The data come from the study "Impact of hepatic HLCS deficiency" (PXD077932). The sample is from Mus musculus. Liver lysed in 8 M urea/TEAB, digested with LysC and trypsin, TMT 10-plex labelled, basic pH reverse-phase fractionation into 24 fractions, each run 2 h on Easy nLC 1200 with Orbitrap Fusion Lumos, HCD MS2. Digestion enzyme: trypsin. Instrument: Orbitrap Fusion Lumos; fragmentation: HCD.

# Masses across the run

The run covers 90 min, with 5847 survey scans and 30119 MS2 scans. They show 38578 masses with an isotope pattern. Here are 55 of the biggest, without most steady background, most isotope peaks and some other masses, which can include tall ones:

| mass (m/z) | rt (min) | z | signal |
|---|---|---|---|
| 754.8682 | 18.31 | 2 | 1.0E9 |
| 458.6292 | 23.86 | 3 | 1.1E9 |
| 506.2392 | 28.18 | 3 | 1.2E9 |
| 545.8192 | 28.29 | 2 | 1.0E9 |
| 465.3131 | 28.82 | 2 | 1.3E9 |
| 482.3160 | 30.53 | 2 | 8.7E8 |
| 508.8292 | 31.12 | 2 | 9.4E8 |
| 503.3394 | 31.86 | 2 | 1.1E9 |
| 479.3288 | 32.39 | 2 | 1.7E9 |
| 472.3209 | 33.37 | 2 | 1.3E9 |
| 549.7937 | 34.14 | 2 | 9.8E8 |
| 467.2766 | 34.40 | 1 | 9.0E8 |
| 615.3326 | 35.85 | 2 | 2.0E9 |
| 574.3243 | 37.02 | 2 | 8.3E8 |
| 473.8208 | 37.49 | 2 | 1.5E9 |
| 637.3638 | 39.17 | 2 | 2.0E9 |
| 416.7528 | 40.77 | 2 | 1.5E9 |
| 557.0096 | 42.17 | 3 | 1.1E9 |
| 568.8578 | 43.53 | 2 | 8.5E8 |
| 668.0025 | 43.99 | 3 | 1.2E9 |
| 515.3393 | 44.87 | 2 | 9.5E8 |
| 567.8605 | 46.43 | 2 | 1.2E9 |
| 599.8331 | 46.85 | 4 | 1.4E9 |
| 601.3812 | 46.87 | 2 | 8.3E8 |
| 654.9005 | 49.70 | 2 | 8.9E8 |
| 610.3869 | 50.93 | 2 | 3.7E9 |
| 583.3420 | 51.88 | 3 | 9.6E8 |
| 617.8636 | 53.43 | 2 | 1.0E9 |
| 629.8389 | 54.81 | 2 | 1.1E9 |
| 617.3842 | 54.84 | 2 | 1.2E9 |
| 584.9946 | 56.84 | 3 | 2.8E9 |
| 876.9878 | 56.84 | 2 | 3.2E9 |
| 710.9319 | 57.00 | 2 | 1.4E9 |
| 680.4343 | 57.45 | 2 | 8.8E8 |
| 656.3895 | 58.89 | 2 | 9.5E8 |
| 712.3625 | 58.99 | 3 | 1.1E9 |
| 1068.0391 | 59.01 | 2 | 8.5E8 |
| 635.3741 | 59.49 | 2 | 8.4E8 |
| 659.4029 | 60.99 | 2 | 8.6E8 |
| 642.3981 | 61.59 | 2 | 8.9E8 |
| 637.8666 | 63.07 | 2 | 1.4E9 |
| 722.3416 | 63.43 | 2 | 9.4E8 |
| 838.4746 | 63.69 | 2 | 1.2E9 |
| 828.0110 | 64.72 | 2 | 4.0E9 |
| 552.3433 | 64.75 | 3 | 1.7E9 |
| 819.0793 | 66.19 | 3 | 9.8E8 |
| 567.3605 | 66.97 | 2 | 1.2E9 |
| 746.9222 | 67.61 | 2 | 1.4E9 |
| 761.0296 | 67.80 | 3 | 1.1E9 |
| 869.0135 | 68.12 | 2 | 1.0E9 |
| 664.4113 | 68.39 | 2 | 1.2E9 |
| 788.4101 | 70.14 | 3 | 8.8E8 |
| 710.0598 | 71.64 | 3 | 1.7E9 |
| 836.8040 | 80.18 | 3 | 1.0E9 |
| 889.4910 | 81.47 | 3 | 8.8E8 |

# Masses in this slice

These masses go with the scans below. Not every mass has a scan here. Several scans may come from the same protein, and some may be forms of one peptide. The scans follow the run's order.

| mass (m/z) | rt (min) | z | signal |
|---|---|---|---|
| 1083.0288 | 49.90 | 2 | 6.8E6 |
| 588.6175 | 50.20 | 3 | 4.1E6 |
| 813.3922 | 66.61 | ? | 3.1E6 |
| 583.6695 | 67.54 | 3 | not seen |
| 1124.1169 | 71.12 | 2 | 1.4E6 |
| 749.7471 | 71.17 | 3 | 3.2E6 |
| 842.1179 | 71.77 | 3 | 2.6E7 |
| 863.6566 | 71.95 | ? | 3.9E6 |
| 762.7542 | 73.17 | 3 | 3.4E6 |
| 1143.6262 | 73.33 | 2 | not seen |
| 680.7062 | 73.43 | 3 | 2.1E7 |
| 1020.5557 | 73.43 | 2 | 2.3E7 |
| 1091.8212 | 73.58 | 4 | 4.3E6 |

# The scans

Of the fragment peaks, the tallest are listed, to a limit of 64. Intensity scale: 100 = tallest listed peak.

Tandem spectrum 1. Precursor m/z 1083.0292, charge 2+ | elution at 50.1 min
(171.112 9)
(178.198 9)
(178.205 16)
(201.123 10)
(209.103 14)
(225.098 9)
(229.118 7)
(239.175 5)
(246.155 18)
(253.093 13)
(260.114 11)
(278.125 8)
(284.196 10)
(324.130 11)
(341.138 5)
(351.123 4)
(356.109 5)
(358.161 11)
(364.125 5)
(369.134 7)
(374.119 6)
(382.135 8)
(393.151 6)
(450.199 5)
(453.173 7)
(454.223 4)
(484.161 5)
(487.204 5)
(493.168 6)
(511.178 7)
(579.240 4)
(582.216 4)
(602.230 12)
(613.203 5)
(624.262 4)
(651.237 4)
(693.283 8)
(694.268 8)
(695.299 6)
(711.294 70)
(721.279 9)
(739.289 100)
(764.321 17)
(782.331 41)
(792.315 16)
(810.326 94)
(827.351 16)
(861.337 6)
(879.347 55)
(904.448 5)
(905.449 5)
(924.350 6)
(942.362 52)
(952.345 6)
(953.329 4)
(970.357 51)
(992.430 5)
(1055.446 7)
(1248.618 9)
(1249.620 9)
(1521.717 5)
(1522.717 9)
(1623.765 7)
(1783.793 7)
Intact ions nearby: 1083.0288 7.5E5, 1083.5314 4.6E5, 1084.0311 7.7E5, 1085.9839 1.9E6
Best candidate: unassigned

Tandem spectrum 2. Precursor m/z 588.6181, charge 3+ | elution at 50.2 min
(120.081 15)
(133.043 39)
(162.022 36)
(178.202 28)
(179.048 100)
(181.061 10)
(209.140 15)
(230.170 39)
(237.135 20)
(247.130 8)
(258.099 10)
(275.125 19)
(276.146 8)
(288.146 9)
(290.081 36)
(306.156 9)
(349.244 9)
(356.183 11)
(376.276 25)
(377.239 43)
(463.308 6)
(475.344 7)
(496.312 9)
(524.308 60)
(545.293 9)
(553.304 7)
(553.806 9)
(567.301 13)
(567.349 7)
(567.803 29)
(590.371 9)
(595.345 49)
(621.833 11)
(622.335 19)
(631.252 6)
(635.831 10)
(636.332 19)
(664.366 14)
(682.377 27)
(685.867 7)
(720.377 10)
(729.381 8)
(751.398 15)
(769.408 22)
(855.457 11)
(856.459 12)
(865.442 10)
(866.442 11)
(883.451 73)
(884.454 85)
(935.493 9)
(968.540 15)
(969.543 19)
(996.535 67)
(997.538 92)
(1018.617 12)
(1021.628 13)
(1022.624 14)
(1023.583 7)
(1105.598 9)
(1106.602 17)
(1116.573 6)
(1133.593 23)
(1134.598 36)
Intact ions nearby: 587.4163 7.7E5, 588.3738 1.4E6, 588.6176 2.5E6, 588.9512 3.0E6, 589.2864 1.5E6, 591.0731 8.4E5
Best candidate: [TMT6plex]-FFASSNLHHVSEC[Carbamidomethyl]
ID confidence: 99%
Fragment annotation: 120.081 imm. F, 133.043 imm. C(cam), 179.048 y1, 209.140 internal-HV-CO, 230.170 whole tag, 237.135 internal-HV, 247.130 internal-HH-CO, 275.125 internal-HH, 290.081 y2-H2O, 349.244 a1, 377.239 b1, 496.312 a2, 524.308 b2, 567.301 b8^2, 567.349 a3, 595.345 b3, 631.252 y5, 635.831 b9^2, 664.366 b4-H2O, 682.377 b4, 751.398 b5-H2O, 769.408 b5, 855.457 a6, 856.459 a6 13C, 865.442 b6-H2O, 866.442 b6-H2O 13C, 883.451 b6, 968.540 a7, 996.535 b7, 1105.598 a8, 1116.573 b8-NH3, 1133.593 b8

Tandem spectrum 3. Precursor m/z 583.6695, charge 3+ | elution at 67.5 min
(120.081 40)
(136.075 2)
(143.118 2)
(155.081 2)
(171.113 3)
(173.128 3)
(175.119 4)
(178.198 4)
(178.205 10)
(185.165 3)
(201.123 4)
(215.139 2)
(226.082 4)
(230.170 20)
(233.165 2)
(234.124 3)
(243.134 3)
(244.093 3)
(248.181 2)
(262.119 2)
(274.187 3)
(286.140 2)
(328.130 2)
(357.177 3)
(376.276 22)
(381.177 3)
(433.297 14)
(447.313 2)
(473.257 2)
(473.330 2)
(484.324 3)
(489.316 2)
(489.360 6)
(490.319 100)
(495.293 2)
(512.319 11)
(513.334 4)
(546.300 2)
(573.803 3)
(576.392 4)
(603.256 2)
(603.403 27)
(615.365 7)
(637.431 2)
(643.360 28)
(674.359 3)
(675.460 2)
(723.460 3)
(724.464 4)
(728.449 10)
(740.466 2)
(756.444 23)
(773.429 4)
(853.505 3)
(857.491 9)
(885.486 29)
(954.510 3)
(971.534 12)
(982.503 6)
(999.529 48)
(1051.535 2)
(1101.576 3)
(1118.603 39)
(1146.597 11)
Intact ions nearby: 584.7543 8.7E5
Best candidate: RELLMLENFIGGK[TMT6plex]
ID confidence: 99%
Fragment annotation: 120.081 imm. F, 143.118 internal-IG-CO, 171.113 internal-IG, 215.139 internal-EL-CO, 226.082 internal-EN-H2O, 230.170 whole tag, 234.124 internal-NF-CO, 243.134 internal-EL, 244.093 internal-EN, 262.119 internal-NF, 357.177 internal-LEN, 376.276 y1, 433.297 y2, 484.324 a4, 490.319 y3, 495.293 b4-NH3, 512.319 b4, 573.803 b9^2, 603.403 y4, 615.365 a5, 643.360 b5, 728.449 a6, 756.444 b6, 857.491 a7, 885.486 b7, 971.534 a8, 982.503 b8-NH3, 999.529 b8, 1118.603 a9, 1146.597 b9

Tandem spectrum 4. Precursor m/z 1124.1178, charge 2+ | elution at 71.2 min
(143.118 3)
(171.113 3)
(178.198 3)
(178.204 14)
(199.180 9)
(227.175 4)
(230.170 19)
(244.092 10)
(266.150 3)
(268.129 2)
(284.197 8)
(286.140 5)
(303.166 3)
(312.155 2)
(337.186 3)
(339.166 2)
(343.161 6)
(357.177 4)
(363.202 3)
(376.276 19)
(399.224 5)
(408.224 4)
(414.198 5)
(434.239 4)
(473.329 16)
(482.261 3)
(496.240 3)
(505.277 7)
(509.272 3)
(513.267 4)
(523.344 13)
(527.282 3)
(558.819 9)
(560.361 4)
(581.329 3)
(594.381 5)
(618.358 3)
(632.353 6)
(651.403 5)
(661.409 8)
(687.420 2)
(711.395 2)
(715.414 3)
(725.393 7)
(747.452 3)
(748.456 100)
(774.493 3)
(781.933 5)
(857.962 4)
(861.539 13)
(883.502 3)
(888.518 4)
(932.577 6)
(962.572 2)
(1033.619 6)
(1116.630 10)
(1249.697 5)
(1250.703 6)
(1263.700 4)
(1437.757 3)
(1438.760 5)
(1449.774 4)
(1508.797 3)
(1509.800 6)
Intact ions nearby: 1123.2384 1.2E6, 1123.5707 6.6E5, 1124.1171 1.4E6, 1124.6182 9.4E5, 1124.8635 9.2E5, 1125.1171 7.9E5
Best candidate: IIGLDQVAGMSETALPGAFK[TMT6plex]
ID confidence: 99%
Fragment annotation: 143.118 internal-IG-CO, 171.113 internal-IG, 199.180 a2, 227.175 b2, 230.170 whole tag, 244.092 internal-DQ, 284.197 b3, 286.140 internal-GLD, 343.161 internal-DQV, 357.177 internal-LDQ, 376.276 y1, 399.224 internal-IGLD, 414.198 internal-GLDQ, 523.344 y2, 594.381 y3, 651.403 y4, 748.456 y5, 861.539 y6, 932.577 y7, 1033.619 y8, 1249.697 y10, 1250.703 y10 13C, 1437.757 y12, 1438.760 y12 13C, 1508.797 y13

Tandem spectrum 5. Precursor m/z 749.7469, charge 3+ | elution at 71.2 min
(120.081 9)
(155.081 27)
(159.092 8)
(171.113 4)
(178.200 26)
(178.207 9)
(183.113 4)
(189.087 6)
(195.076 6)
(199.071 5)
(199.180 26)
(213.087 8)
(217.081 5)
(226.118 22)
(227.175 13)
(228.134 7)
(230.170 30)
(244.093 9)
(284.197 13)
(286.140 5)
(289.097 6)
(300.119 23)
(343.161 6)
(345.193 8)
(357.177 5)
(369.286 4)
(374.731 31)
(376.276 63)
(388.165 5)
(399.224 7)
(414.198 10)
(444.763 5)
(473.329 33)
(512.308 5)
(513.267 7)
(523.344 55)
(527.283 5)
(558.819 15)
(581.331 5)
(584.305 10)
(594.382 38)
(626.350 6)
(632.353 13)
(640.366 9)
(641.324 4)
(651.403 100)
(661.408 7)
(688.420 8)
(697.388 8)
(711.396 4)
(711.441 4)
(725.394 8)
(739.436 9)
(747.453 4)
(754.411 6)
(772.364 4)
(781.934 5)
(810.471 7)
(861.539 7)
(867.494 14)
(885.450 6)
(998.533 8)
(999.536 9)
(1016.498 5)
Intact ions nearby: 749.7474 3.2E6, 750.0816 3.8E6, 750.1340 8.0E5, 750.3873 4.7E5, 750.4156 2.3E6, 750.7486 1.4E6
Same neutral mass as scan 4, in a different charge state and at about the same time. Shared peaks include scan 4's b2, b3, y1, y2, y3, y4 and y6.
Best candidate: IIGLDQVAGMSETALPGAFK[TMT6plex]
ID confidence: 99%
Fragment annotation: 120.081 imm. F, 155.081 internal-PG, 171.113 internal-IG, 189.087 internal-SE-CO, 199.071 internal-SE-H2O, 199.180 a2, 217.081 internal-SE, 226.118 internal-PGA, 227.175 b2, 228.134 internal-QV, 230.170 whole tag, 244.093 internal-DQ, 284.197 b3, 286.140 internal-GLD, 343.161 internal-DQV, 357.177 internal-LDQ, 374.731 y5^2, 376.276 y1, 399.224 internal-IGLD, 414.198 internal-GLDQ, 512.308 b5, 523.344 y2, 594.382 y3, 640.366 b6, 651.403 y4, 711.441 a7, 739.436 b7, 810.471 b8, 861.539 y6, 867.494 b9, 998.533 b10, 999.536 b10 13C

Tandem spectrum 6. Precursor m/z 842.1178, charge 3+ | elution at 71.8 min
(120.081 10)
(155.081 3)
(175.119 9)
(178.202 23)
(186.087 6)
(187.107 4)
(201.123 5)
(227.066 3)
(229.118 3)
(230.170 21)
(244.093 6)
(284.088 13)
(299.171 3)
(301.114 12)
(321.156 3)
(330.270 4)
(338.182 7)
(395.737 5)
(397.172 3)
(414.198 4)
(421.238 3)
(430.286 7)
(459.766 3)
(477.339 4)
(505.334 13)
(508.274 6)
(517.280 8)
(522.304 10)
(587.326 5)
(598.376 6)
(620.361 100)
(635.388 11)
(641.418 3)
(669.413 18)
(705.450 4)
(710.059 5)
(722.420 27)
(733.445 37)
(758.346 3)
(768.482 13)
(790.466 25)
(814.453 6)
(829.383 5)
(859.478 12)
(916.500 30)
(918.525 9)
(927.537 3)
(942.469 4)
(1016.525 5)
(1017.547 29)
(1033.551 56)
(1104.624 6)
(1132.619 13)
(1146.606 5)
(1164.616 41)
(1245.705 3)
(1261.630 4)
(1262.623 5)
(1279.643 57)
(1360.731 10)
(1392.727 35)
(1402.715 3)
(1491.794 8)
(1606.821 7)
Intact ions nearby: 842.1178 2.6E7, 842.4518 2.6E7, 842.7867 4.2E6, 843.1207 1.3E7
Best candidate: K[TMT6plex]FDLGQDVIDFTGHSLALYR
ID confidence: 95%
Fragment annotation: 120.081 imm. F, 175.119 y1, 186.087 internal-GQ, 201.123 internal-SL, 229.118 internal-DL, 230.170 whole tag, 244.093 internal-QD, 299.171 internal-LGQ, 301.114 internal-GQD, 321.156 y2-NH3, 330.270 a1, 338.182 y2, 395.737 b5^2, 414.198 internal-DLGQ, 421.238 y7-H2O^2, 459.766 b6^2, 477.339 a2, 505.334 b2, 508.274 b7-H2O^2, 517.280 b7^2, 522.304 y4, 620.361 b3, 635.388 y5, 705.450 a4, 722.420 y6, 733.445 b4, 790.466 b5, 859.478 y7, 916.500 y8, 918.525 b6, 1016.525 b7-NH3, 1017.547 y9, 1033.551 b7, 1104.624 a8, 1132.619 b8, 1146.606 y10-H2O, 1164.616 y10, 1245.705 b9, 1261.630 y11-H2O, 1262.623 y11-NH3, 1279.643 y11, 1360.731 b10, 1392.727 y12, 1491.794 y13, 1606.821 y14

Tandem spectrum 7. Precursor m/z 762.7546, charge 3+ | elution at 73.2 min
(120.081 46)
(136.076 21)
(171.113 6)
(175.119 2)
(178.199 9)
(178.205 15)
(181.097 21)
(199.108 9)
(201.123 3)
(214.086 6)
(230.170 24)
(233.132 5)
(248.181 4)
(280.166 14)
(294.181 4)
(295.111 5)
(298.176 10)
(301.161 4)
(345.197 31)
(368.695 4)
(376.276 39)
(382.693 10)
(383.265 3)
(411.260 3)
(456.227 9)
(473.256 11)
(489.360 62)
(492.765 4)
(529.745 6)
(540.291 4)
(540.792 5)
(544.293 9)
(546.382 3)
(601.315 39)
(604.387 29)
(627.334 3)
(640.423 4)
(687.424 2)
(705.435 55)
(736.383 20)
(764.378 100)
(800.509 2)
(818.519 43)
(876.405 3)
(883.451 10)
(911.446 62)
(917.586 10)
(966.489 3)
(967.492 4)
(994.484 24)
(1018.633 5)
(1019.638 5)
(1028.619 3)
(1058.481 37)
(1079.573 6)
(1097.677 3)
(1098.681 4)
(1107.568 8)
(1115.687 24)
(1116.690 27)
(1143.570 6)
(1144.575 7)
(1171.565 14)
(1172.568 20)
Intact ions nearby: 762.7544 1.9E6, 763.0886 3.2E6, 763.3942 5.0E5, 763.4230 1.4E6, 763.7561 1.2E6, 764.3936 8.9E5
Best candidate: [TMT6plex]-N[Deamidated]QAGYFM[Oxidation]LPTVITDIK[TMT6plex]
ID confidence: 99%
Fragment annotation: 120.081 imm. F, 136.076 imm. Y, 171.113 internal-PT-CO, 181.097 internal-PT-H2O, 199.108 internal-PT, 201.123 internal-TV, 230.170 whole tag, 280.166 internal-PTV-H2O, 294.181 y3-NH3^2, 295.111 internal-FM[Oxidation], 298.176 internal-PTV, 345.197 b1, 376.276 y1, 411.260 internal-LPTV, 456.227 b2-NH3, 473.256 b2, 489.360 y2, 544.293 b3, 601.315 b4, 604.387 y3, 627.334 internal-PTVITD, 687.424 y4-H2O, 705.435 y4, 736.383 a5, 764.378 b5, 800.509 y5-H2O, 818.519 y5, 883.451 a6, 911.446 b6, 917.586 y6, 994.484 b7-CH4SO, 1018.633 y7, 1019.638 y7 13C, 1058.481 b7, 1097.677 y8-H2O, 1098.681 y8-H2O 13C, 1107.568 b8-CH4SO, 1115.687 y8, 1116.690 y8 13C, 1143.570 a8, 1144.575 a8 13C, 1171.565 b8, 1172.568 b8 13C

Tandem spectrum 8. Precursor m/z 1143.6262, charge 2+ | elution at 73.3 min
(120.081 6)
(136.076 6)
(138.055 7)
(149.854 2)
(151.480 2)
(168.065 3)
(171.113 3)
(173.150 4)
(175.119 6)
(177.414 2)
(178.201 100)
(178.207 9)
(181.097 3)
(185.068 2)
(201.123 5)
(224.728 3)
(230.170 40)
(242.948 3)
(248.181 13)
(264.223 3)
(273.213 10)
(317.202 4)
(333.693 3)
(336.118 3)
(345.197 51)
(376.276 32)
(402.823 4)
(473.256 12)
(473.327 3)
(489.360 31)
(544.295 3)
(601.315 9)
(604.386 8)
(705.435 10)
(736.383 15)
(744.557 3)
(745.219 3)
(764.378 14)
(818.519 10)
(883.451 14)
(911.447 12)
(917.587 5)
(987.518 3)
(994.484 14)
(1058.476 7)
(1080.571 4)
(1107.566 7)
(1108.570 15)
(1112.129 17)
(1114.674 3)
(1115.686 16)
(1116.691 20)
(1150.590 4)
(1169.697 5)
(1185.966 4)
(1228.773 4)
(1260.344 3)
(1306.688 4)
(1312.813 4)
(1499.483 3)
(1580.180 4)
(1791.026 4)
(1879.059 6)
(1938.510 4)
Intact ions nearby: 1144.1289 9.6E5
Same neutral mass as scan 7, in a different charge state and at about the same time. The peaks in common include that scan's b7, y1, y2, y3, y4, y5, y6 and y8.
Best candidate: [TMT6plex]-N[Deamidated]QAGYFM[Oxidation]LPTVITDIK[TMT6plex]
ID confidence: 99%
Fragment annotation: 120.081 imm. F, 136.076 imm. Y, 230.170 whole tag, 317.202 a1, 345.197 b1, 376.276 y1, 473.256 b2, 489.360 y2, 544.295 b3, 601.315 b4, 604.386 y3, 705.435 y4, 736.383 a5, 764.378 b5, 818.519 y5, 883.451 a6, 911.447 b6, 917.587 y6, 994.484 b7-CH4SO, 1058.476 b7, 1107.566 b8-CH4SO, 1115.686 y8, 1116.691 y8 13C, 1228.773 y9

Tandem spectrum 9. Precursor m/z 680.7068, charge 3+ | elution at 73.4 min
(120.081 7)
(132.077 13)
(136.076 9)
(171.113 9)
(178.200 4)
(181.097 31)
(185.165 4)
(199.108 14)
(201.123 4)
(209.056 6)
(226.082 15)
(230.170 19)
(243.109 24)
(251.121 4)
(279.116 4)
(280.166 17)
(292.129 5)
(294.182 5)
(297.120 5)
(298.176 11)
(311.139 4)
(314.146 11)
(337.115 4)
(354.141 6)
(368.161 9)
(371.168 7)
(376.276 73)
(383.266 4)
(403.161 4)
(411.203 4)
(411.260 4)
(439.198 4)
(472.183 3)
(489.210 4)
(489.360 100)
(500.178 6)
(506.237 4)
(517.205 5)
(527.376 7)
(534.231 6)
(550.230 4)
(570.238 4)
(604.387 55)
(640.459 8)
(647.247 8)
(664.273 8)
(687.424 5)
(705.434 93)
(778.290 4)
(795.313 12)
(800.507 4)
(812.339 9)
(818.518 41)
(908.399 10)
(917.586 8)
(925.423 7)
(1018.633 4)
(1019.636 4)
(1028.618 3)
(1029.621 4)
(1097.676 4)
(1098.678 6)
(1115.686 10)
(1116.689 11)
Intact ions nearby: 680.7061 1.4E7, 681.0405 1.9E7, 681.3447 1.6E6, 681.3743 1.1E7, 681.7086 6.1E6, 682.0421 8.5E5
Compared with scan 8, this peptide measures about 246.14 Da lighter. Recurring here: scan 8's y1, y2, y3, y4, y5, y6 and y8. Shifted by that mass: that scan's b7 to 812.339.
Best candidate: NQAGYFMLPTVITDIK[TMT6plex]
ID confidence: 99%
Fragment annotation: 120.081 imm. F, 136.076 imm. Y, 171.113 internal-PT-CO, 181.097 internal-PT-H2O, 199.108 internal-PT, 201.123 internal-TV, 226.082 b2-NH3, 230.170 whole tag, 243.109 b2, 251.121 internal-FM-CO, 279.116 internal-FM, 280.166 internal-PTV-H2O, 292.129 internal-AGY, 294.182 y3-NH3^2, 297.120 b3-NH3, 298.176 internal-PTV, 311.139 internal-YF, 314.146 b3, 354.141 b4-NH3, 368.161 internal-GYF, 371.168 b4, 376.276 y1, 411.260 internal-LPTV, 439.198 internal-AGYF, 489.360 y2, 506.237 a5, 517.205 b5-NH3, 534.231 b5, 604.387 y3, 664.273 b6-NH3, 687.424 y4-H2O, 705.434 y4, 795.313 b7-NH3, 800.507 y5-H2O, 812.339 b7, 818.518 y5, 908.399 b8-NH3, 917.586 y6, 925.423 b8, 1018.633 y7, 1019.636 y7 13C, 1097.676 y8-H2O, 1115.686 y8, 1116.689 y8 13C

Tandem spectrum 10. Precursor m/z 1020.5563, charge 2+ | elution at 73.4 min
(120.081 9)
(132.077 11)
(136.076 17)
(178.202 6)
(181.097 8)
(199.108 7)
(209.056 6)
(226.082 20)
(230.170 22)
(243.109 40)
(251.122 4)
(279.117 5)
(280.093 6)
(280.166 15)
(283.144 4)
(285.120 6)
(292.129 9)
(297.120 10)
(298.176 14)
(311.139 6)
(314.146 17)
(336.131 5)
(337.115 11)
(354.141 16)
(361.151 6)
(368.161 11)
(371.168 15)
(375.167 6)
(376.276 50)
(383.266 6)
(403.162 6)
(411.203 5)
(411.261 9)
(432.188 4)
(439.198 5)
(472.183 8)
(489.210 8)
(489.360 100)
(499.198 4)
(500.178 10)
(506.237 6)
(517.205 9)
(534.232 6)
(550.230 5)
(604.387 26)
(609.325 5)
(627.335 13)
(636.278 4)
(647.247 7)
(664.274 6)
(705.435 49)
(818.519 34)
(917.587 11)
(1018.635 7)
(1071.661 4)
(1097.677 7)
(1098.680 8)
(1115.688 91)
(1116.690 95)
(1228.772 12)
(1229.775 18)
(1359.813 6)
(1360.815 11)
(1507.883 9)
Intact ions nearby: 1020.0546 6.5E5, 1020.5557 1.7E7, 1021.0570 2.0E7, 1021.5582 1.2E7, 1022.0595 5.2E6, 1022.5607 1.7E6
Same neutral mass as scan 9, in a different charge state and at about the same time. Recurring here: scan 9's y1, y2, y3, y4, y5, y6, y7 and y8.
Best candidate: NQAGYFMLPTVITDIK[TMT6plex]
ID confidence: 99%
Fragment annotation: 120.081 imm. F, 136.076 imm. Y, 181.097 internal-PT-H2O, 199.108 internal-PT, 226.082 b2-NH3, 230.170 whole tag, 243.109 b2, 251.122 internal-FM-CO, 279.117 internal-FM, 280.166 internal-PTV-H2O, 283.144 internal-YF-CO, 292.129 internal-AGY, 297.120 b3-NH3, 298.176 internal-PTV, 311.139 internal-YF, 314.146 b3, 354.141 b4-NH3, 368.161 internal-GYF, 371.168 b4, 376.276 y1, 411.261 internal-LPTV, 439.198 internal-AGYF, 489.360 y2, 499.198 internal-GYFM, 506.237 a5, 517.205 b5-NH3, 534.232 b5, 604.387 y3, 627.335 internal-PTVITD, 664.274 b6-NH3, 705.435 y4, 818.519 y5, 917.587 y6, 1018.635 y7, 1097.677 y8-H2O, 1098.680 y8-H2O 13C, 1115.688 y8, 1116.690 y8 13C, 1228.772 y9, 1359.813 y10

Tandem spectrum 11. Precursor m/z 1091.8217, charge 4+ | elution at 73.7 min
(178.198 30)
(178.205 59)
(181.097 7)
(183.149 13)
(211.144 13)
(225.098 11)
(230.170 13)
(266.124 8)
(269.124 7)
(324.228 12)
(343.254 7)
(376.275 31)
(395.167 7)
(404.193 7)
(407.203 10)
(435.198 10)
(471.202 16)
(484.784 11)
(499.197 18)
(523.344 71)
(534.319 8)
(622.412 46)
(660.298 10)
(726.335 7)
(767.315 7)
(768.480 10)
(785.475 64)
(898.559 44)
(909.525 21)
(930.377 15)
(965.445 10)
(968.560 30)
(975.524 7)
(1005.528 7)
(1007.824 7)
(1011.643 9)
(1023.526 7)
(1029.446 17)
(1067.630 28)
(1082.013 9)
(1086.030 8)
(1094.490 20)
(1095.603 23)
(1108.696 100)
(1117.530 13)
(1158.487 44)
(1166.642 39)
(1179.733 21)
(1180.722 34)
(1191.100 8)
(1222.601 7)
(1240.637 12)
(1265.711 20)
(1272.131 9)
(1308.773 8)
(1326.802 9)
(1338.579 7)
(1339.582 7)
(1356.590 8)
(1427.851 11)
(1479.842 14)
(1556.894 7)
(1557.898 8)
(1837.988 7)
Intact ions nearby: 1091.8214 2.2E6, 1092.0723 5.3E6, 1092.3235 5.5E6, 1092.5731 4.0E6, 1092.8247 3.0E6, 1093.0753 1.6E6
Best candidate: no peptide assigned

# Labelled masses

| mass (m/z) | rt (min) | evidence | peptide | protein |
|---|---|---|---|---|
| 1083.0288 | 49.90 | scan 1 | unlabelled | - |
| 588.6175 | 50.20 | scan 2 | [TMT6plex]-FFASSNLHHVSEC[Carbamidomethyl] | Aldh8a1 |
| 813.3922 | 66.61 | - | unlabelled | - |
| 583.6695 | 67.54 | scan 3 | RELLMLENFIGGK[TMT6plex] | Aldh8a1 |
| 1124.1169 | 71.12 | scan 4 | IIGLDQVAGMSETALPGAFK[TMT6plex] | Myh9 |
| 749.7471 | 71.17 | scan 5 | IIGLDQVAGMSETALPGAFK[TMT6plex] | Myh9 |
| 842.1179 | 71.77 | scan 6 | K[TMT6plex]FDLGQDVIDFTGHSLALYR | Gdi2 |
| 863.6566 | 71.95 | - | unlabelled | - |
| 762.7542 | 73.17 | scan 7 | [TMT6plex]-N[Deamidated]QAGYFM[Oxidation]LPTVITDIK[TMT6plex] | Aldh8a1 |
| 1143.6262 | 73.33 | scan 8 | [TMT6plex]-N[Deamidated]QAGYFM[Oxidation]LPTVITDIK[TMT6plex] | Aldh8a1 |
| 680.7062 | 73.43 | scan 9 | NQAGYFMLPTVITDIK[TMT6plex] | Aldh8a1 |
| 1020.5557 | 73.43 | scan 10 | NQAGYFMLPTVITDIK[TMT6plex] | Aldh8a1 |
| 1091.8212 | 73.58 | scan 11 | unlabelled | - |

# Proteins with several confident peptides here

- Scans 2, 3, 7, 8, 9 and 10: 3 peptides of 2-aminomuconic semialdehyde dehydrogenase (Aldh8a1, Q8BH00). These scans cover residues 5-17, 116-128 and 367-382 of its 487 residues.